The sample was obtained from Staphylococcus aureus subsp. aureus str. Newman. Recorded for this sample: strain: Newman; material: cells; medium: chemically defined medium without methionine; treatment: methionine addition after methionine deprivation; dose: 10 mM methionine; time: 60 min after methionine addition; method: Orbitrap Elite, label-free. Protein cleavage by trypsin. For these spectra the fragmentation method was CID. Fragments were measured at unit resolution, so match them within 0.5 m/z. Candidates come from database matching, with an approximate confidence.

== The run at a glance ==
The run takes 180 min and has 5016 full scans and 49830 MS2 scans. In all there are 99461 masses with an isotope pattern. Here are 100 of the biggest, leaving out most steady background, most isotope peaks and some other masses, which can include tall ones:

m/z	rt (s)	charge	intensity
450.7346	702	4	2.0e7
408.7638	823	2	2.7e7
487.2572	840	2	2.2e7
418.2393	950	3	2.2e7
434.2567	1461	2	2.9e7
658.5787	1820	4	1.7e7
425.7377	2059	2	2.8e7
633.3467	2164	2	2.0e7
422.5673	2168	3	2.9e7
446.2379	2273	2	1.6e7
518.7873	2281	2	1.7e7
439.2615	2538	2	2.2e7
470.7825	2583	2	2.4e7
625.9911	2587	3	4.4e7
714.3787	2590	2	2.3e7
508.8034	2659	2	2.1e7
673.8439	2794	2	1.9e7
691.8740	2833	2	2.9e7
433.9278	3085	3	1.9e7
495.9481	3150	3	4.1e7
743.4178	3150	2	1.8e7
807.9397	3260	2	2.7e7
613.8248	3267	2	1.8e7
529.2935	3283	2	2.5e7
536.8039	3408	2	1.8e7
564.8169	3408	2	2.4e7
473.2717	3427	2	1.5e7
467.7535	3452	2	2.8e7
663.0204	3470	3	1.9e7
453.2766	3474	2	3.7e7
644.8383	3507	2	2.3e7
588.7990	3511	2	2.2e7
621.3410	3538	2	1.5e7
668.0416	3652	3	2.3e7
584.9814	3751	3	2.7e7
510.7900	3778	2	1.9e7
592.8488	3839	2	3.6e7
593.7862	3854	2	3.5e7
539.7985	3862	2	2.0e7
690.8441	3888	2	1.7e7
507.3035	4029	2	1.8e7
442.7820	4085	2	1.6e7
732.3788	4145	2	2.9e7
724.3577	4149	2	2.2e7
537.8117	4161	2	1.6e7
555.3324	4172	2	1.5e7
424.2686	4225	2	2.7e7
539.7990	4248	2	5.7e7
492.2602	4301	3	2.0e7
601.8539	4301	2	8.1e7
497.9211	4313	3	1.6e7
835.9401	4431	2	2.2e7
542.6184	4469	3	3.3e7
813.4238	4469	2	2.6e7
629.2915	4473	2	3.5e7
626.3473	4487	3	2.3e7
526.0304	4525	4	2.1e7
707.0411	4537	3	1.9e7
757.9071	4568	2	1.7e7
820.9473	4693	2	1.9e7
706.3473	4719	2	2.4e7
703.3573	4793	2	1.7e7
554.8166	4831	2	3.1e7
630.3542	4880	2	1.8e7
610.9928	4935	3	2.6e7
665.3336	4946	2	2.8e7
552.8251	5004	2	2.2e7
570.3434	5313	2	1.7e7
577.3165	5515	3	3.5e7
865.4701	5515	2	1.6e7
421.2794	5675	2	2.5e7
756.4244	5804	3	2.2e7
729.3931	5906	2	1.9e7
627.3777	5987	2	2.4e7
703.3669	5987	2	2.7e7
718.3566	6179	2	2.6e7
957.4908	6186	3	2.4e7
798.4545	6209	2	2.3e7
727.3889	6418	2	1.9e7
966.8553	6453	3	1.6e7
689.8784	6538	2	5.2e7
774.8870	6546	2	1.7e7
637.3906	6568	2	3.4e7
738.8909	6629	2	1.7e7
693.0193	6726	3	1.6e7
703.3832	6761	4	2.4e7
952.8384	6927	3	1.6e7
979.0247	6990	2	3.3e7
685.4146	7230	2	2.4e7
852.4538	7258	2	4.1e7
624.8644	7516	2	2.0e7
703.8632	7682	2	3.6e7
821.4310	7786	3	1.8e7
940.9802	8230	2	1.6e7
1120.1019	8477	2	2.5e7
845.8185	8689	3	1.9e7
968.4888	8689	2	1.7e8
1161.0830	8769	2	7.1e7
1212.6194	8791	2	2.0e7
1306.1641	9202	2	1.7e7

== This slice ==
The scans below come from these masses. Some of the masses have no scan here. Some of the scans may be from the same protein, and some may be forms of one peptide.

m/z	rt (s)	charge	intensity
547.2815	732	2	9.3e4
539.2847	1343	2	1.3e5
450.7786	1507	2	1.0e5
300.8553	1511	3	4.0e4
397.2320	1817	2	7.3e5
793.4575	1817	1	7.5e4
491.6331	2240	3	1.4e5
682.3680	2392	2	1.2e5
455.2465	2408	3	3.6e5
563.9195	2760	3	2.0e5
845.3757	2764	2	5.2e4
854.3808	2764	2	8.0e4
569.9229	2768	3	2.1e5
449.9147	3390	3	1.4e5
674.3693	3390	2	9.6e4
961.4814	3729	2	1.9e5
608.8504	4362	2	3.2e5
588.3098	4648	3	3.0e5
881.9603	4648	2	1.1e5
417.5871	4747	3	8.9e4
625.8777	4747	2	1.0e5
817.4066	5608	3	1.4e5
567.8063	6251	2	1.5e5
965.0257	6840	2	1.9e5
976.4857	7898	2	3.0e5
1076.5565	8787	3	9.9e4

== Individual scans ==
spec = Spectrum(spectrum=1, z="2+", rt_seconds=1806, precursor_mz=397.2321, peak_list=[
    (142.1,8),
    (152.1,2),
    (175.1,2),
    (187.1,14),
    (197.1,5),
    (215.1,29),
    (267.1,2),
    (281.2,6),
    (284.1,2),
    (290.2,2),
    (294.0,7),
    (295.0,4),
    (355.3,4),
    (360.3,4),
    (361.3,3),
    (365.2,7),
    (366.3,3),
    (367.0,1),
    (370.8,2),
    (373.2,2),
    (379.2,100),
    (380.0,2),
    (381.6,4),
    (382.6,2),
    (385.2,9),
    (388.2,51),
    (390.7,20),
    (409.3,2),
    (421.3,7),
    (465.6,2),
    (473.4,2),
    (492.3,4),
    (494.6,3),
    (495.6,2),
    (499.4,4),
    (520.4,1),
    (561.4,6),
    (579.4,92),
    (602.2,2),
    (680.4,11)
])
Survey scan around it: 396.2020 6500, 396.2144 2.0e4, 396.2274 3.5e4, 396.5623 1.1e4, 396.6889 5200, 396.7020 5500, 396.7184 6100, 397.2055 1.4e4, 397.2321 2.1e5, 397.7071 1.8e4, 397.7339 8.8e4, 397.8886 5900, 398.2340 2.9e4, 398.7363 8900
Plausible peptides:
1. ITSAFVR (prob. 98%)
Source protein: Acetolactate synthase 1 regulatory subunit (ilvH, A0A0D1HLF8)
Marked peaks: 421.3 [y3 +FVR], 579.4 [y5 +SA], 680.4 [y6 +T], 215.1 [b2 +IT], 373.2 [b4 +SA], 561.4 [y5-H2O], 197.1 [b2-H2O], 355.3 [b4-H2O], 187.1 [a2], 388.2 [prec-H2O²⁺]

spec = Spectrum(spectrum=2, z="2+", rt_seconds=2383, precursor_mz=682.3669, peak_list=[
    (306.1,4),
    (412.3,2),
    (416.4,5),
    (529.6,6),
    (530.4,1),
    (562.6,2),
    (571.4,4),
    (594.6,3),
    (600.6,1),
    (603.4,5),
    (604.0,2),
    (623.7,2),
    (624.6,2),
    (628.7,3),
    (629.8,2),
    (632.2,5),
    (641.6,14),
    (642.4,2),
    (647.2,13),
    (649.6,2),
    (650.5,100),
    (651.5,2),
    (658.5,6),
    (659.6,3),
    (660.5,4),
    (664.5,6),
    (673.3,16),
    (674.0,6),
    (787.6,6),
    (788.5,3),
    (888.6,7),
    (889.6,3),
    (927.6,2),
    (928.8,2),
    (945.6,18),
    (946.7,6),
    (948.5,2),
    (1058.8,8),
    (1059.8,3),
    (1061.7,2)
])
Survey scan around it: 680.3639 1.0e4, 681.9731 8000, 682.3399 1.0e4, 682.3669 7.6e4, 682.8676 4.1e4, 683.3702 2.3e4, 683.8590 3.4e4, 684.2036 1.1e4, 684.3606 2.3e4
Plausible peptides:
1. TGM[+15.9949]LGTEEIIKR (prob. 99%)
Source protein: pyridoxal kinase (thiD, A0A0H3K777)
Marked peaks: 416.4 [y3 +IKR], 658.5 [y5 +EI], 787.6 [y6 +E], 888.6 [y7 +T], 945.6 [y8 +G], 1058.8 [y9 +L], 603.4 [y10²⁺ +M[+15.9949]], 632.2 [y11²⁺ +G], 306.1 [b3 +TGM[+15.9949]], 948.5 [b9], 1061.7 [b10 +I], 641.6 [y5-NH3], 927.6 [y8-H2O], 673.3 [prec-H2O²⁺], 642.4 [y5-NH3+i], 788.5 [y6+i], 889.6 [y7+i], 946.7 [y8+i], 1059.8 [y9+i]

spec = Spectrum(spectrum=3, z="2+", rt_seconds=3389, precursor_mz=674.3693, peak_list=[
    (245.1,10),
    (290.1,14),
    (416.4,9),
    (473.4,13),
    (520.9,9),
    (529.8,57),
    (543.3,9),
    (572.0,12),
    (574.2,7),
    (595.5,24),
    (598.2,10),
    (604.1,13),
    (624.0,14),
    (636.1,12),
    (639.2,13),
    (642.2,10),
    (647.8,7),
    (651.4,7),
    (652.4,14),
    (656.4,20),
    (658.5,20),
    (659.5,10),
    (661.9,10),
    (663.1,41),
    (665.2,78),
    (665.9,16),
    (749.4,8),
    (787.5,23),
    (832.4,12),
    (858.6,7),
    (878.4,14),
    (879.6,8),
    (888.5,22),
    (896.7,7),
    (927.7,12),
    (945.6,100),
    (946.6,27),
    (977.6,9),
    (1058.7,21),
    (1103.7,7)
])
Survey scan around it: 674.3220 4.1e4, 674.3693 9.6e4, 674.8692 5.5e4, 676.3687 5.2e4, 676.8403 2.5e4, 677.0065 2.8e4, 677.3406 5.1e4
Compared with scan 2, the neutral mass is about 16.00 Da lighter. Shared peaks include scan 2's y3, y5, y6, y7, y8 and y9. Shifted by that mass, divided by the ion's charge: scan 2's b3 to 290.1, y10²⁺ to 595.5, y11²⁺ to 624.0.
Plausible peptides:
1. TGMLGTEEIIKR (prob. 99%)
Source protein: pyridoxal kinase (thiD, A0A0H3K777)
Marked peaks: 416.4 [y3 +IKR], 658.5 [y5 +EI], 787.5 [y6 +E], 888.5 [y7 +T], 945.6 [y8 +G], 473.4 [y8²⁺], 1058.7 [y9 +L], 529.8 [y9²⁺], 595.5 [y10²⁺ +M], 624.0 [y11²⁺ +G], 290.1 [b3 +TGM], 520.9 [y9-H2O²⁺], 543.3 [b6-H2O], 665.2 [prec-H2O²⁺], 659.5 [y5+i], 946.6 [y8+i]

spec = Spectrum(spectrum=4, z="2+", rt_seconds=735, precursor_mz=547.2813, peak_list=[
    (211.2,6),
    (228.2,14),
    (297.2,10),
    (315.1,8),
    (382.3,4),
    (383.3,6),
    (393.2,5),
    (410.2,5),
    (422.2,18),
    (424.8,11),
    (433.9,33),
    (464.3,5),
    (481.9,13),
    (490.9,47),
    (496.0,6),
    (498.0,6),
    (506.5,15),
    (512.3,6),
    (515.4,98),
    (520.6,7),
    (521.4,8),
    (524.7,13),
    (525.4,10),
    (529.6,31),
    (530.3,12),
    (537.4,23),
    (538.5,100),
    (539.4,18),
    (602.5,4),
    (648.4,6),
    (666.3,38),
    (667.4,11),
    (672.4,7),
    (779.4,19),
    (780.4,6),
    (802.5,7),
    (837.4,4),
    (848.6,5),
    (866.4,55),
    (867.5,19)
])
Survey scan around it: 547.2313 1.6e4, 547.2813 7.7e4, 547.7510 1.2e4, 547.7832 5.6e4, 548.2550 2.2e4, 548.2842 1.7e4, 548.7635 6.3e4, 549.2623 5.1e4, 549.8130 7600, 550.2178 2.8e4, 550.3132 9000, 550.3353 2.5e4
Plausible peptides:
1. LNSIEDM[+15.9949]KK (prob. 99%)
Source protein: pyridoxal kinase (thiD, A0A0H3K777)
Marked peaks: 422.2 [y3 +M[+15.9949]KK], 537.4 [y4 +D], 666.3 [y5 +E], 779.4 [y6 +I], 866.4 [y7 +S], 433.9 [y7²⁺], 490.9 [y8²⁺ +N], 228.2 [b2 +LN], 315.1 [b3 +S], 672.4 [b6 +IED], 648.4 [y5-H2O], 848.6 [y7-H2O], 424.8 [y7-H2O²⁺], 481.9 [y8-H2O²⁺], 211.2 [b2-NH3], 297.2 [b3-H2O], 410.2 [b4-H2O], 538.5 [prec-H2O²⁺], 667.4 [y5+i], 780.4 [y6+i], 867.5 [y7+i]

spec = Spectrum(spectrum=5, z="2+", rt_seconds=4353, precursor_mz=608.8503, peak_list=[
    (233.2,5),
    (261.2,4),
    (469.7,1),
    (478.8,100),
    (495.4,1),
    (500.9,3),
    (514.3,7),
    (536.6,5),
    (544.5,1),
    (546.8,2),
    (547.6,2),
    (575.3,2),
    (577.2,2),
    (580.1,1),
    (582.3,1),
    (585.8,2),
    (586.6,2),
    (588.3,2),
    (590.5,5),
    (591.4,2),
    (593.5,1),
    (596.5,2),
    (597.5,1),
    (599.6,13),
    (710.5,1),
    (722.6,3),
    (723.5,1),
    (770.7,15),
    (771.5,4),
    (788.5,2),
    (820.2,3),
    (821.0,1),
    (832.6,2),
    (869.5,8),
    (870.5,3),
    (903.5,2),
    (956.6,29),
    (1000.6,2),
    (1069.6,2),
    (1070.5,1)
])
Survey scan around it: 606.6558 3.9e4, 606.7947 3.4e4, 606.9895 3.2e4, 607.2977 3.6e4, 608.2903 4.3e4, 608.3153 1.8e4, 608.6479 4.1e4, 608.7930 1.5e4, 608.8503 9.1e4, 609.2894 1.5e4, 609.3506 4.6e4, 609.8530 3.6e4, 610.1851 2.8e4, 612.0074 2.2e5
Plausible peptides:
1. FIPAGSVVLEGK (prob. 90%)
Source protein: Uncharacterized protein (NWMN_0685, A0A0H3K7J3)
Marked peaks: 788.5 [y8], 956.6 [y10 +PA], 478.8 [y10²⁺], 1069.6 [y11 +I], 261.2 [b2 +FI], 233.2 [a2], 599.6 [prec-H2O²⁺]

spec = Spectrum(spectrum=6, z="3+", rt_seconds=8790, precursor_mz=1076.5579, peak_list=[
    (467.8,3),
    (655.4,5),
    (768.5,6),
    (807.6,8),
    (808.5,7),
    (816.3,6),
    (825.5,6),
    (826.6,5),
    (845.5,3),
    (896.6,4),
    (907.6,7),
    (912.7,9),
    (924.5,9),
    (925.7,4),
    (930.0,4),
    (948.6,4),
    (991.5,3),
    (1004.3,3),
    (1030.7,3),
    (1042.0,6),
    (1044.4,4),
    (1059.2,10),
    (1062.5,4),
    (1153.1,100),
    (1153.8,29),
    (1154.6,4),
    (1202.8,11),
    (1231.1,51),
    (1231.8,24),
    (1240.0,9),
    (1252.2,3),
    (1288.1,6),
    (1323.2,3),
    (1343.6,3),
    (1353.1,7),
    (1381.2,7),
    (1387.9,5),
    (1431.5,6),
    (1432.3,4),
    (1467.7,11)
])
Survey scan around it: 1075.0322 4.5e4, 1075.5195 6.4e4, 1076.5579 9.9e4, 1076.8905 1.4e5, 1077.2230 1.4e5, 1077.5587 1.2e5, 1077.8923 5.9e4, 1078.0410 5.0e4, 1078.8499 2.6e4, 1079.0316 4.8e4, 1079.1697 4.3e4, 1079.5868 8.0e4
Plausible peptides: not identified

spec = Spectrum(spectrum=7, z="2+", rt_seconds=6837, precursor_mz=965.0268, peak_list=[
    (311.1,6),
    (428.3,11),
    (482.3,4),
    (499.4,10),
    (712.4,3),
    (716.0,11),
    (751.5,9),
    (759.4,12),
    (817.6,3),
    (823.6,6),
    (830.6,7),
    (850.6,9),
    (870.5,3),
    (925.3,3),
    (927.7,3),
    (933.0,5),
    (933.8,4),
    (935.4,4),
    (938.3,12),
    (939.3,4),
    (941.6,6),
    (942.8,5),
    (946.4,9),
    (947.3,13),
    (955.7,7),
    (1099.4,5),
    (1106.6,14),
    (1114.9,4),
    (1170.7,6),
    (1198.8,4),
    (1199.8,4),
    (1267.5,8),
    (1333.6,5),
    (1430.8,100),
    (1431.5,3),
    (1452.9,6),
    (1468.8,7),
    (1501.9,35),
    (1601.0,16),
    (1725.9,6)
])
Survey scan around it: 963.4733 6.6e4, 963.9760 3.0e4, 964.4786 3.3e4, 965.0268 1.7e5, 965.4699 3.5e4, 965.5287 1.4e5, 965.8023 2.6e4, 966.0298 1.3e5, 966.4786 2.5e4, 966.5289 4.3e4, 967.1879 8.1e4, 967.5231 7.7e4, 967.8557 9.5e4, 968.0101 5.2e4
Plausible peptides:
1. [+57.0215]-ATVVAPNLFEAGQLSGLGK (prob. 50%)
Source protein: pyridoxal kinase (thiD, A0A0H3K777), if the peptide is right
Marked peaks: 759.4 [y8], 830.6 [y9 +A], 1106.6 [y11 +FE], 1430.8 [y14 +PNL], 716.0 [y14²⁺], 1501.9 [y15 +A], 751.5 [y15²⁺], 1601.0 [y16 +V], 850.6 [y17²⁺ +V], 428.3 [b4], 499.4 [b5 +A], 823.6 [b8 +PNL], 1170.7 [b11 +FEA], 1468.8 [b14 +GQL], 1725.9 [b17 +SGL], 941.6 [y10-H2O], 311.1 [b3-H2O], 482.3 [b5-NH3]

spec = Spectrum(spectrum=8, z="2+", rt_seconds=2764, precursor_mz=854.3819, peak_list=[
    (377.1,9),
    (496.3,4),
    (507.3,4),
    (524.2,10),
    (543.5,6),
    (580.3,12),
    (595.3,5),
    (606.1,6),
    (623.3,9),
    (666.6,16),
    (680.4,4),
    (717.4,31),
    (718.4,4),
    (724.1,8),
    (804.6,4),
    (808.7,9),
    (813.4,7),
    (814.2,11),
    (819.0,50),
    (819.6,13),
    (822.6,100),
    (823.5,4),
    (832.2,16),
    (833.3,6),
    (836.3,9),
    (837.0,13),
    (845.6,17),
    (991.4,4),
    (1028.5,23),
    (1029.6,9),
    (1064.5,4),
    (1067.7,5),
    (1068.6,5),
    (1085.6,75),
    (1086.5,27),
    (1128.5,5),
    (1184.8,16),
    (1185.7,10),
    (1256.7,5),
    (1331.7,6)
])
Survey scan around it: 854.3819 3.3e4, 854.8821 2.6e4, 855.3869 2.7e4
Plausible peptides:
1. M[+15.9949]NDFVGPVDHGAYNR (prob. 99%)
Source protein: pyridoxal kinase (thiD, A0A0H3K777)
Marked peaks: 580.3 [y5], 717.4 [y6 +H], 832.2 [y7 +D], 1028.5 [y9 +PV], 1085.6 [y10 +G], 543.5 [y10²⁺], 1184.8 [y11 +V], 1331.7 [y12 +F], 666.6 [y12²⁺], 724.1 [y13²⁺ +D], 377.1 [b3 +M[+15.9949]ND], 524.2 [b4 +F], 623.3 [b5 +V], 680.4 [b6 +G], 991.4 [b9 +PVD], 1128.5 [b10 +H], 1256.7 [b12 +GA], 1067.7 [y10-H2O], 1068.6 [y10-NH3], 507.3 [b4-NH3], 496.3 [a4], 595.3 [a5], 845.6 [prec-H2O²⁺], 718.4 [y6+i], 833.3 [y7+i], 1029.6 [y9+i], 1086.5 [y10+i], 1185.7 [y11+i]

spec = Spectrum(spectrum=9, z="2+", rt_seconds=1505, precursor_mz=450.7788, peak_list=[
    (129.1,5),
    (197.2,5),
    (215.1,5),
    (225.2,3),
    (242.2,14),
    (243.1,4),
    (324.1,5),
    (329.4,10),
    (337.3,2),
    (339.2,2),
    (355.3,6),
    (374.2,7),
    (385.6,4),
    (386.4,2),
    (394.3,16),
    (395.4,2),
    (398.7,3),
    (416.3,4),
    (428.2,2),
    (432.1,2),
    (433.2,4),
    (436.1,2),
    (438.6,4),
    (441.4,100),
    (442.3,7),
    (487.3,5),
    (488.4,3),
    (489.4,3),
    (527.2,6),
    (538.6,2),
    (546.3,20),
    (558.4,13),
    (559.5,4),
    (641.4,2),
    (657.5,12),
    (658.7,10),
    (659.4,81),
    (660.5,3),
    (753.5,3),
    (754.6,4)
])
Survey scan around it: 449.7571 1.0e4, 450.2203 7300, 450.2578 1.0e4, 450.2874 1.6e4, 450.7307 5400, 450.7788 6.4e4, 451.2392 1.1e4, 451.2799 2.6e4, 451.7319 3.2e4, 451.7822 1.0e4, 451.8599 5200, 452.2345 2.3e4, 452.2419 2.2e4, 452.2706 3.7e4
Plausible peptides:
1. LKLGDNIK (prob. 99%)
Source protein: Uncharacterized protein (NWMN_0685, A0A0H3K7J3)
Marked peaks: 374.2 [y3 +NIK], 546.3 [y5 +GD], 659.4 [y6 +L], 242.2 [b2 +LK], 355.3 [b3 +L], 527.2 [b5 +GD], 754.6 [b7 +NI], 129.1 [y1-H2O], 225.2 [b2-NH3], 337.3 [b3-H2O], 394.3 [b4-H2O or y7²⁺], 441.4 [prec-H2O²⁺], 660.5 [y6+i]

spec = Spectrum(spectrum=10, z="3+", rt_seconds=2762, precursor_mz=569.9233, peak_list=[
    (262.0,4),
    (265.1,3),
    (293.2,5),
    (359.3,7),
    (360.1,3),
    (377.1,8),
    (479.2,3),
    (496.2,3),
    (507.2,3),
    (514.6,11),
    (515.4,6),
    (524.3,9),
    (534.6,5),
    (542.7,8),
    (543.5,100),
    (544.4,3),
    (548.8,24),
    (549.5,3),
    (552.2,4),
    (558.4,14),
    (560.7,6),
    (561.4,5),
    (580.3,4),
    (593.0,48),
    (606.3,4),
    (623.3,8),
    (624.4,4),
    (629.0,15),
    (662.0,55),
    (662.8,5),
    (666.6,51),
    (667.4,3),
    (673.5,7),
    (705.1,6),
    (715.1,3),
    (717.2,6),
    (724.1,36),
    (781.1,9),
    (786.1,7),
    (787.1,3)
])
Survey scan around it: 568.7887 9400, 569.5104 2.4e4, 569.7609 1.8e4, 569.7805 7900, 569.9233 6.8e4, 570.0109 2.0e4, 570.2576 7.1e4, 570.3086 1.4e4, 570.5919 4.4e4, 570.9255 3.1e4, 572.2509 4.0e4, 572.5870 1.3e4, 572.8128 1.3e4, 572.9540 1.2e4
The same neutral mass as scan 8, at another charge and at about the same time. The peaks in common include that scan's b3, b4, b5, y5, y6, y10²⁺, y12²⁺ and y13²⁺.
Plausible peptides:
1. M[+15.9949]NDFVGPVDHGAYNR (prob. 99%)
Source protein: pyridoxal kinase (thiD, A0A0H3K777)
Marked peaks: 580.3 [y5], 717.2 [y6 +H], 514.6 [y9²⁺ +PVD], 543.5 [y10²⁺ +G], 593.0 [y11²⁺ +V], 666.6 [y12²⁺ +F], 724.1 [y13²⁺ +D], 781.1 [y14²⁺ +N], 262.0 [b2 +M[+15.9949]N], 377.1 [b3 +D], 524.3 [b4 +F], 623.3 [b5 +V], 629.0 [b12²⁺], 507.2 [b4-NH3], 606.3 [b5-NH3], 624.4 [b5+i]

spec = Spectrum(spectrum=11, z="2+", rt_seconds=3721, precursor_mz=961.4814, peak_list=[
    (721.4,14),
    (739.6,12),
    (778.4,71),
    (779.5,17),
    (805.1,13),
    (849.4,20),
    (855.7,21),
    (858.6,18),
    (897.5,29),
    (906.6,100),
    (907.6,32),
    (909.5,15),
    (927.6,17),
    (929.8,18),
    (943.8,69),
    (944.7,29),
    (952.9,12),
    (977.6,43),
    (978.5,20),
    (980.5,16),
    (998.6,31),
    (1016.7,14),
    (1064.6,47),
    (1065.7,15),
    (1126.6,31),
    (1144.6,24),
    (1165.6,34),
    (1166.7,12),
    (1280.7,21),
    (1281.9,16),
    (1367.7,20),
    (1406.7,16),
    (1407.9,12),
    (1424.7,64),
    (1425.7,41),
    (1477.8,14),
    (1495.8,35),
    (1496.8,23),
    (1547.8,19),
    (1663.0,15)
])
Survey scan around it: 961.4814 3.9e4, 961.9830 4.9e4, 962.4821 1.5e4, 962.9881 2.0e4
Plausible peptides:
1. VLTIAGSDTSAGAGM[+15.9949]QADLK (prob. 99%)
Source protein: pyridoxal kinase (thiD, A0A0H3K777)
Marked peaks: 721.4 [y6], 778.4 [y7 +G], 849.4 [y8 +A], 906.6 [y9 +G], 977.6 [y10 +A], 1064.6 [y11 +S], 1165.6 [y12 +T], 1280.7 [y13 +D], 1367.7 [y14 +S], 1424.7 [y15 +G], 1495.8 [y16 +A], 805.1 [y17²⁺ +I], 855.7 [y18²⁺ +T], 858.6 [b9], 1016.7 [b11 +SA], 1144.6 [b13 +GA], 1547.8 [b17], 1406.7 [y15-H2O], 1477.8 [y16-H2O], 927.6 [b10-H2O], 998.6 [b11-H2O], 1126.6 [b13-H2O], 739.6 [b8-H2O or y16-H2O²⁺], 952.9 [prec-H2O²⁺], 779.5 [y7+i], 907.6 [y9+i], 978.5 [y10+i], 1065.7 [y11+i], 1166.7 [y12+i], 1407.9 [y15-H2O+i], 1425.7 [y15+i], 1496.8 [y16+i]

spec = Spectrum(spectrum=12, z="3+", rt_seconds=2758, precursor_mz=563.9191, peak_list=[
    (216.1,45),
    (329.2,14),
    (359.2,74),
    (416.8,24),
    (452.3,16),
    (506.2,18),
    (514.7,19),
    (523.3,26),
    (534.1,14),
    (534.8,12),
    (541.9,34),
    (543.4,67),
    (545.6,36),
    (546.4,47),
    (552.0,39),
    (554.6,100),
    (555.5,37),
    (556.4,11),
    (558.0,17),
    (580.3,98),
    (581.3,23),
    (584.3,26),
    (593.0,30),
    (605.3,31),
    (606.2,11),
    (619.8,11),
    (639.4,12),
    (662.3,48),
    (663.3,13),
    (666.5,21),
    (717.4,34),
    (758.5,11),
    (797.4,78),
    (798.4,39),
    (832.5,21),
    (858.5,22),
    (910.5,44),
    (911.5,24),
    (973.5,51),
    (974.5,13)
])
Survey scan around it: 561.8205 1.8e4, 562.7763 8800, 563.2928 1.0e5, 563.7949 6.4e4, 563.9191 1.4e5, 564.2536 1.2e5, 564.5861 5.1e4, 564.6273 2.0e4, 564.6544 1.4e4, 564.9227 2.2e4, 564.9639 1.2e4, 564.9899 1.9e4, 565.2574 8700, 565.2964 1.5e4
Compared with scan 10, this peptide measures about 18.01 Da lighter. Shared peaks include that scan's y5, y6, y9²⁺, y10²⁺, y11²⁺ and y12²⁺. Shifted by that mass, divided by the ion's charge: that scan's b4 to 506.2, b5 to 605.3, b12²⁺ to 619.8.
Plausible peptides:
1. M[+15.9949]ND[-18.0106]FVGPVDHGAYNR (prob. 85%)
Source protein: pyridoxal kinase (thiD, A0A0H3K777)
Marked peaks: 452.3 [y3 +YNR], 523.3 [y4 +A], 580.3 [y5 +G], 717.4 [y6 +H], 832.5 [y7 +D], 416.8 [y7²⁺], 514.7 [y9²⁺ +PV], 543.4 [y10²⁺ +G], 593.0 [y11²⁺ +V], 666.5 [y12²⁺ +F], 506.2 [b4], 605.3 [b5 +V], 662.3 [b6 +G], 858.5 [b8 +PV], 973.5 [b9 +D], 584.3 [b11²⁺ +HG], 619.8 [b12²⁺ +A], 758.5 [b14²⁺ +YN], 359.2 [b3 or y6²⁺], 558.0 [prec-H2O³⁺], 581.3 [y5+i], 606.2 [b5+i], 663.3 [b6+i], 974.5 [b9+i]

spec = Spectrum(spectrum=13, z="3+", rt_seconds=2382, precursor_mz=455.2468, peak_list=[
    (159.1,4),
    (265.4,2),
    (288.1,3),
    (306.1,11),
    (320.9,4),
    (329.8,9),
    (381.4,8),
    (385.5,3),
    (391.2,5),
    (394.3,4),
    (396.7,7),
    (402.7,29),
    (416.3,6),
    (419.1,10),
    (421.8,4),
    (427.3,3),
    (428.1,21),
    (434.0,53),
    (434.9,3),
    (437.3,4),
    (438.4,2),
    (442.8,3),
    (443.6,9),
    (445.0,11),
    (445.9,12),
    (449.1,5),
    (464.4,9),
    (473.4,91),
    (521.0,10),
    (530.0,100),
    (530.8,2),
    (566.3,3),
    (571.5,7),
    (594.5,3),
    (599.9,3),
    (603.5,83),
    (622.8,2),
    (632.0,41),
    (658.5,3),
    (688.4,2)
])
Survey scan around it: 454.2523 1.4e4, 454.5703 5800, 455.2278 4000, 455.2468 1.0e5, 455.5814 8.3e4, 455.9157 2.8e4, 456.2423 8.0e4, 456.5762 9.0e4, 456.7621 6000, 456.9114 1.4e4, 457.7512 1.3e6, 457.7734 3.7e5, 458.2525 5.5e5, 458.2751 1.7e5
The same neutral mass as scan 2, in a different charge state and at about the same time. Recurring here: that scan's b3, y3, y5, y10²⁺ and y11²⁺.
Plausible peptides:
1. TGM[+15.9949]LGTEEIIKR (prob. 99%)
Source protein: pyridoxal kinase (thiD, A0A0H3K777)
Marked peaks: 416.3 [y3 +IKR], 658.5 [y5 +EI], 329.8 [y5²⁺], 394.3 [y6²⁺ +E], 445.0 [y7²⁺ +T], 473.4 [y8²⁺ +G], 530.0 [y9²⁺ +L], 603.5 [y10²⁺ +M[+15.9949]], 402.7 [y10³⁺], 632.0 [y11²⁺ +G], 159.1 [b2 +TG], 306.1 [b3 +M[+15.9949]], 419.1 [b4 +L], 464.4 [y8-H2O²⁺], 521.0 [y9-H2O²⁺], 288.1 [b3-H2O]

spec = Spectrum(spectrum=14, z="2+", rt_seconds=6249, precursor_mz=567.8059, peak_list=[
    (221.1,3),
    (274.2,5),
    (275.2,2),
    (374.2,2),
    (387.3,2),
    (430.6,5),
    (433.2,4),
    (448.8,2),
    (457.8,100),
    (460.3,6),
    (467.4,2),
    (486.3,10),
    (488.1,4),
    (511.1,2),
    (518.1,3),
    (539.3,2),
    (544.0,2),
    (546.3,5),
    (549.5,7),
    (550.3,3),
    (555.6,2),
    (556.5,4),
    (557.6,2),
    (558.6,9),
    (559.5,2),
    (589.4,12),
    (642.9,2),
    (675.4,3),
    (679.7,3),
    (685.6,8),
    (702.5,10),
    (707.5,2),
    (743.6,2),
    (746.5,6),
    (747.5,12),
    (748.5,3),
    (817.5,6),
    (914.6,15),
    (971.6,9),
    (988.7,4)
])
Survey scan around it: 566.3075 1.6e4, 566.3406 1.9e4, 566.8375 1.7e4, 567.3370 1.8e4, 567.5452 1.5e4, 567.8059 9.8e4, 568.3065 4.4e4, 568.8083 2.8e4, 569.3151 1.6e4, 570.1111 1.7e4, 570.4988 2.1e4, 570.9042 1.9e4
Plausible peptides:
1. YGPDLESLLK (prob. 50%)
2. YGPDIESLLK (prob. 50%)
Leucine and isoleucine cannot be told apart here.
Source protein: Uncharacterized protein (NWMN_0685, A0A0H3K7J3)
Marked peaks, assuming the first: 460.3 [y4], 589.4 [y5 +E], 702.5 [y6 +L], 817.5 [y7 +D], 914.6 [y8 +P], 457.8 [y8²⁺], 971.6 [y9 +G], 486.3 [y9²⁺], 221.1 [b2 +YG], 433.2 [b4 +PD], 546.3 [b5 +L], 675.4 [b6 +E], 988.7 [b9 +SLL], 685.6 [y6-NH3], 558.6 [prec-H2O²⁺]

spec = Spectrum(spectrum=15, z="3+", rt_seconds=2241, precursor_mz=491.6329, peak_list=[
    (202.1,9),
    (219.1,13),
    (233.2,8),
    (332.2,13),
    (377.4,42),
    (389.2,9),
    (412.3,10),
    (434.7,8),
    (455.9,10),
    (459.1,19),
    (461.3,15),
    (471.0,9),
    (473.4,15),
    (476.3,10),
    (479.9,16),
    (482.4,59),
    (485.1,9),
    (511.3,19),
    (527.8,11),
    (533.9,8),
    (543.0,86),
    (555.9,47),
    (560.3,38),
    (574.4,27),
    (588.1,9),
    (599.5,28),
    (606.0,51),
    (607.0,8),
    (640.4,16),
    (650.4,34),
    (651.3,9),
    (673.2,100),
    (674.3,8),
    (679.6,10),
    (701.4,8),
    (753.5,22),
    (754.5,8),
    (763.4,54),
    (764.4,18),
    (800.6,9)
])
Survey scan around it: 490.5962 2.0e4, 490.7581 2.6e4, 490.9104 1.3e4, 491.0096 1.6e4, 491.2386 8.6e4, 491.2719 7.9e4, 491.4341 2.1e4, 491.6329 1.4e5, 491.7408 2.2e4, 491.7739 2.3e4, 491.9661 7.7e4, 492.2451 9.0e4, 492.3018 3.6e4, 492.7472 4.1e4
Plausible peptides:
1. KFIPAGSVVLEGKK (prob. 99%)
Source protein: Uncharacterized protein (NWMN_0685, A0A0H3K7J3)
Marked peaks: 332.2 [y3 +GKK], 461.3 [y4 +E], 574.4 [y5 +L], 459.1 [y9²⁺], 543.0 [y11²⁺ +PA], 599.5 [y12²⁺ +I], 673.2 [y13²⁺ +F], 389.2 [b3 +KFI], 701.4 [b7], 800.6 [b8 +V]

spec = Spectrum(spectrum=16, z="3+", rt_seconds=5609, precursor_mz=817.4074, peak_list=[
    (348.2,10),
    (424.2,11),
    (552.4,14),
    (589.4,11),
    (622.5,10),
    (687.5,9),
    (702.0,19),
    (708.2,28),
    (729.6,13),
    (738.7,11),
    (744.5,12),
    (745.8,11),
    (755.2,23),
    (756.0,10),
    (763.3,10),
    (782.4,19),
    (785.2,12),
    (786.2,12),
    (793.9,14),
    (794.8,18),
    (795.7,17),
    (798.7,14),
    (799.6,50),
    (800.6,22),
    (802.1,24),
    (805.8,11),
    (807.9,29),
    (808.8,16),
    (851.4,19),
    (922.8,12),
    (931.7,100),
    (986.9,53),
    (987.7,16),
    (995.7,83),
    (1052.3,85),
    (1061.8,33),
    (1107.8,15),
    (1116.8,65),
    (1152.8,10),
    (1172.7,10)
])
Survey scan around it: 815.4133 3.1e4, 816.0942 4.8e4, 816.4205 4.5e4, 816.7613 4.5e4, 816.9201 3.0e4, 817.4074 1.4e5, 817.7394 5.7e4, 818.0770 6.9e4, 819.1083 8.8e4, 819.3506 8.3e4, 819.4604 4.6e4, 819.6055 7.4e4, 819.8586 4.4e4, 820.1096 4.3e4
Plausible peptides:
1. FAELQC[+57.0215]DETLANTYNHAILVK (prob. 99%)
Source protein: Putative glycosyltransferase TagX (tagX, Q99VX6)
Marked peaks: 1172.7 [y10], 622.5 [y11²⁺ +A], 729.6 [y13²⁺ +TL], 793.9 [y14²⁺ +E], 851.4 [y15²⁺ +D], 931.7 [y16²⁺ +C[+57.0215]], 995.7 [y17²⁺ +Q], 1052.3 [y18²⁺ +L], 702.0 [y18³⁺], 1116.8 [y19²⁺ +E], 348.2 [b3 +FAE], 589.4 [b5 +LQ], 1152.8 [b20²⁺]

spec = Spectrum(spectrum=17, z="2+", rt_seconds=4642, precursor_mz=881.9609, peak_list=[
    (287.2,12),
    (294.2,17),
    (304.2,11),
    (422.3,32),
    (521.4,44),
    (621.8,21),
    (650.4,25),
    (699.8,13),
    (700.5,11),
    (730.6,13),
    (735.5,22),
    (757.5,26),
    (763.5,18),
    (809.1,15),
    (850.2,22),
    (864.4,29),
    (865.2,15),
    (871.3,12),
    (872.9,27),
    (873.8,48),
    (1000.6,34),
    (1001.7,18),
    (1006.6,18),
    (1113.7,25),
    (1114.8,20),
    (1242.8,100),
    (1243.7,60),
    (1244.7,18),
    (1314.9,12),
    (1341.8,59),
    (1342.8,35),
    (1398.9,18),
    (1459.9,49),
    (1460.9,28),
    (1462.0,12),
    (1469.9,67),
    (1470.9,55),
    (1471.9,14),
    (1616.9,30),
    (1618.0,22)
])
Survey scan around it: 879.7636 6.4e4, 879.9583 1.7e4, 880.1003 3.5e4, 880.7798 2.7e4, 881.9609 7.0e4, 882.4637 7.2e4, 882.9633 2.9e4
Plausible peptides:
1. FRPINENELEVGAFK (prob. 99%)
Source protein: Uncharacterized protein (NWMN_0685, A0A0H3K7J3)
Marked peaks: 294.2 [y2 +FK], 422.3 [y4 +GA], 521.4 [y5 +V], 650.4 [y6 +E], 763.5 [y7 +L], 1006.6 [y9 +NE], 1459.9 [y13], 730.6 [y13²⁺], 304.2 [b2 +FR], 757.5 [b6], 1000.6 [b8 +NE], 1113.7 [b9 +L], 1242.8 [b10 +E], 1341.8 [b11 +V], 1398.9 [b12 +G], 1469.9 [b13 +A], 735.5 [b13²⁺], 1616.9 [b14 +F], 287.2 [b2-NH3], 872.9 [prec-H2O²⁺], 1001.7 [b8+i], 1114.8 [b9+i], 1243.7 [b10+i], 1342.8 [b11+i], 1460.9 [y13+i], 1470.9 [b13+i], 1618.0 [b14+i]

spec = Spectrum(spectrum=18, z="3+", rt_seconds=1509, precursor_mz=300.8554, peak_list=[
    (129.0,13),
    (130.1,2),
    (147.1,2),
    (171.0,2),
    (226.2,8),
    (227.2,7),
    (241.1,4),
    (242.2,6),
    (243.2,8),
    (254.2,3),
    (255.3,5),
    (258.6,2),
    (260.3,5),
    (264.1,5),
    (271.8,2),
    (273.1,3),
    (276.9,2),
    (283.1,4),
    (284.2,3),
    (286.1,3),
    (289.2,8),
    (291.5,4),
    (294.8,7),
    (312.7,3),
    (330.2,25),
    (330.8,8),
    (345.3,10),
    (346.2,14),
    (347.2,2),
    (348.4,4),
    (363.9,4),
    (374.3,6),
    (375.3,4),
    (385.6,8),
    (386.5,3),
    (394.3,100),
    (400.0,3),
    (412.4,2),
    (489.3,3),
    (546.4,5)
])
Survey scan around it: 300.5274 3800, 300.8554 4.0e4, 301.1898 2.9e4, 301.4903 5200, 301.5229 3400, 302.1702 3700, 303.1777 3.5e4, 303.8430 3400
Plausible peptides:
1. LKLGDNIK (prob. 99%)
Source protein: Uncharacterized protein (NWMN_0685, A0A0H3K7J3)
Marked peaks: 147.1 [y1 +K], 260.3 [y2 +I], 374.3 [y3 +N], 489.3 [y4 +D], 546.4 [y5 +G], 330.2 [y6²⁺ +L], 394.3 [y7²⁺ +K], 412.4 [b4], 129.0 [y1-H2O], 243.2 [y2-NH3]

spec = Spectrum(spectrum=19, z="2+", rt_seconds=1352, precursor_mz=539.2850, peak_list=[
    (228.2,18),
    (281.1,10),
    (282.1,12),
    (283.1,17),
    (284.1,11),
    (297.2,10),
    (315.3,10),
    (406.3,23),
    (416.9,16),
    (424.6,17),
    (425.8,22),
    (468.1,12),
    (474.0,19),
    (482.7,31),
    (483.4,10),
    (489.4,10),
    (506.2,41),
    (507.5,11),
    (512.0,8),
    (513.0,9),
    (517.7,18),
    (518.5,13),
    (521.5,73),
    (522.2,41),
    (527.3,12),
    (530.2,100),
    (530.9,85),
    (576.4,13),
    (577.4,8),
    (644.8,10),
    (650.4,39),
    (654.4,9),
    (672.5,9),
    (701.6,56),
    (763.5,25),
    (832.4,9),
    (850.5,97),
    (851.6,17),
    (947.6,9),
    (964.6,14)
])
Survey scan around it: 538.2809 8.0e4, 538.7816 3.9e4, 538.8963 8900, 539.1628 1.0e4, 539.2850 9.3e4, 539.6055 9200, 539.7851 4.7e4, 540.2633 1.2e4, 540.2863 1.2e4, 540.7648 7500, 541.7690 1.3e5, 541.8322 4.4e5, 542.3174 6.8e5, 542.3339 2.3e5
Relative to scan 4, this peptide measures about 15.99 Da lighter. Recurring here: that scan's b2, b3 and b6. Shifted by that mass: scan 4's y3 to 406.3, y4 to 521.5, y5 to 650.4, y6 to 763.5, y7 to 850.5.
Plausible peptides:
1. LNSIEDMKK (prob. 99%)
Source protein: pyridoxal kinase (thiD, A0A0H3K777)
Marked peaks: 406.3 [y3 +MKK], 521.5 [y4 +D], 650.4 [y5 +E], 763.5 [y6 +I], 850.5 [y7 +S], 425.8 [y7²⁺], 964.6 [y8 +N], 482.7 [y8²⁺], 228.2 [b2 +LN], 315.3 [b3 +S], 672.5 [b6 +IED], 832.4 [y7-H2O], 297.2 [b3-H2O], 654.4 [b6-H2O], 530.2 [prec-H2O²⁺], 851.6 [y7+i]

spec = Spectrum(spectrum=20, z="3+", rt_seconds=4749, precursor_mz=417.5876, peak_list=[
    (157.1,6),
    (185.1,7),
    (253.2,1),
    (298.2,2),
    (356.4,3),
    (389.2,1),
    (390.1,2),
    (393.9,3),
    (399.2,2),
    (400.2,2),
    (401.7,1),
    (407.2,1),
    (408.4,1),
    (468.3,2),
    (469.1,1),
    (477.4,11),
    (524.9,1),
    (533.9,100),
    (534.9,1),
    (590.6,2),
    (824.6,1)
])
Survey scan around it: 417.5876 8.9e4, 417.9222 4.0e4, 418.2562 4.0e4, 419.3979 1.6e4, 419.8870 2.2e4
Plausible peptides:
1. ALIESIHLNIK (prob. 90%)
Source protein: Uncharacterized protein (NWMN_0685, A0A0H3K7J3)
Marked peaks: 824.6 [y7], 477.4 [y8²⁺ +E], 533.9 [y9²⁺ +I], 590.6 [y10²⁺ +L], 393.9 [y10³⁺], 185.1 [b2 +AL], 157.1 [a2], 399.2 [a4]

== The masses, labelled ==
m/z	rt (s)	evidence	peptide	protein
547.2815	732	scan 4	LNSIEDM[+15.9949]KK	thiD
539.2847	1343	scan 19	LNSIEDMKK	thiD
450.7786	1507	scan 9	LKLGDNIK	Uncharacterized protein (A0A0H3K7J3)
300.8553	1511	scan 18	LKLGDNIK	Uncharacterized protein (A0A0H3K7J3)
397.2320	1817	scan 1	ITSAFVR	ilvH
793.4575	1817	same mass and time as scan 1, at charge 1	ITSAFVR	ilvH
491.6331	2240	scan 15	KFIPAGSVVLEGKK	Uncharacterized protein (A0A0H3K7J3)
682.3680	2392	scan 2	TGM[+15.9949]LGTEEIIKR	thiD
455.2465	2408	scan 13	TGM[+15.9949]LGTEEIIKR	thiD
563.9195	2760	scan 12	M[+15.9949]ND[-18.0106]FVGPVDHGAYNR	thiD
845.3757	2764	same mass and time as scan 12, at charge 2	M[+15.9949]ND[-18.0106]FVGPVDHGAYNR	thiD
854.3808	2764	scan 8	M[+15.9949]NDFVGPVDHGAYNR	thiD
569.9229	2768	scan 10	M[+15.9949]NDFVGPVDHGAYNR	thiD
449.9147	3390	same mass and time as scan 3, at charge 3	TGMLGTEEIIKR	thiD
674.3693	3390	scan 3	TGMLGTEEIIKR	thiD
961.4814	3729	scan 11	VLTIAGSDTSAGAGM[+15.9949]QADLK	thiD
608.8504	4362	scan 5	FIPAGSVVLEGK	Uncharacterized protein (A0A0H3K7J3)
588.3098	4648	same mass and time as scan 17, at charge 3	FRPINENELEVGAFK	Uncharacterized protein (A0A0H3K7J3)
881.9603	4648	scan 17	FRPINENELEVGAFK	Uncharacterized protein (A0A0H3K7J3)
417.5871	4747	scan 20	ALIESIHLNIK	Uncharacterized protein (A0A0H3K7J3)
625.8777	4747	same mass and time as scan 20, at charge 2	ALIESIHLNIK	Uncharacterized protein (A0A0H3K7J3)
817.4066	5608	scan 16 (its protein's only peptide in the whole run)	FAELQC[+57.0215]DETLANTYNHAILVK	tagX (rests on one peptide)
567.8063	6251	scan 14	YGPDLESLLK (I or L uncertain)	Uncharacterized protein (A0A0H3K7J3)
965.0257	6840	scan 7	[+57.0215]-ATVVAPNLFEAGQLSGLGK (uncertain)	thiD, if the peptide is right
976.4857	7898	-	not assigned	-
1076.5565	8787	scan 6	not assigned	-

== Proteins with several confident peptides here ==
- Scans 2, 3, 4, 8, 10, 11, 12, 13 and 19: 4 peptides of pyridoxal kinase (thiD, A0A0H3K777). These scans cover residues 6-25, 78-89, 152-160 and 251-265 of its 276 residues. Scan 7 may belong here too.
- Scans 5, 9, 14, 15, 17, 18 and 20: 6 peptides of Uncharacterized protein (NWMN_0685, A0A0H3K7J3). These scans cover residues 76-86, 105-114, 163-176 and 209-231 of its 236 residues.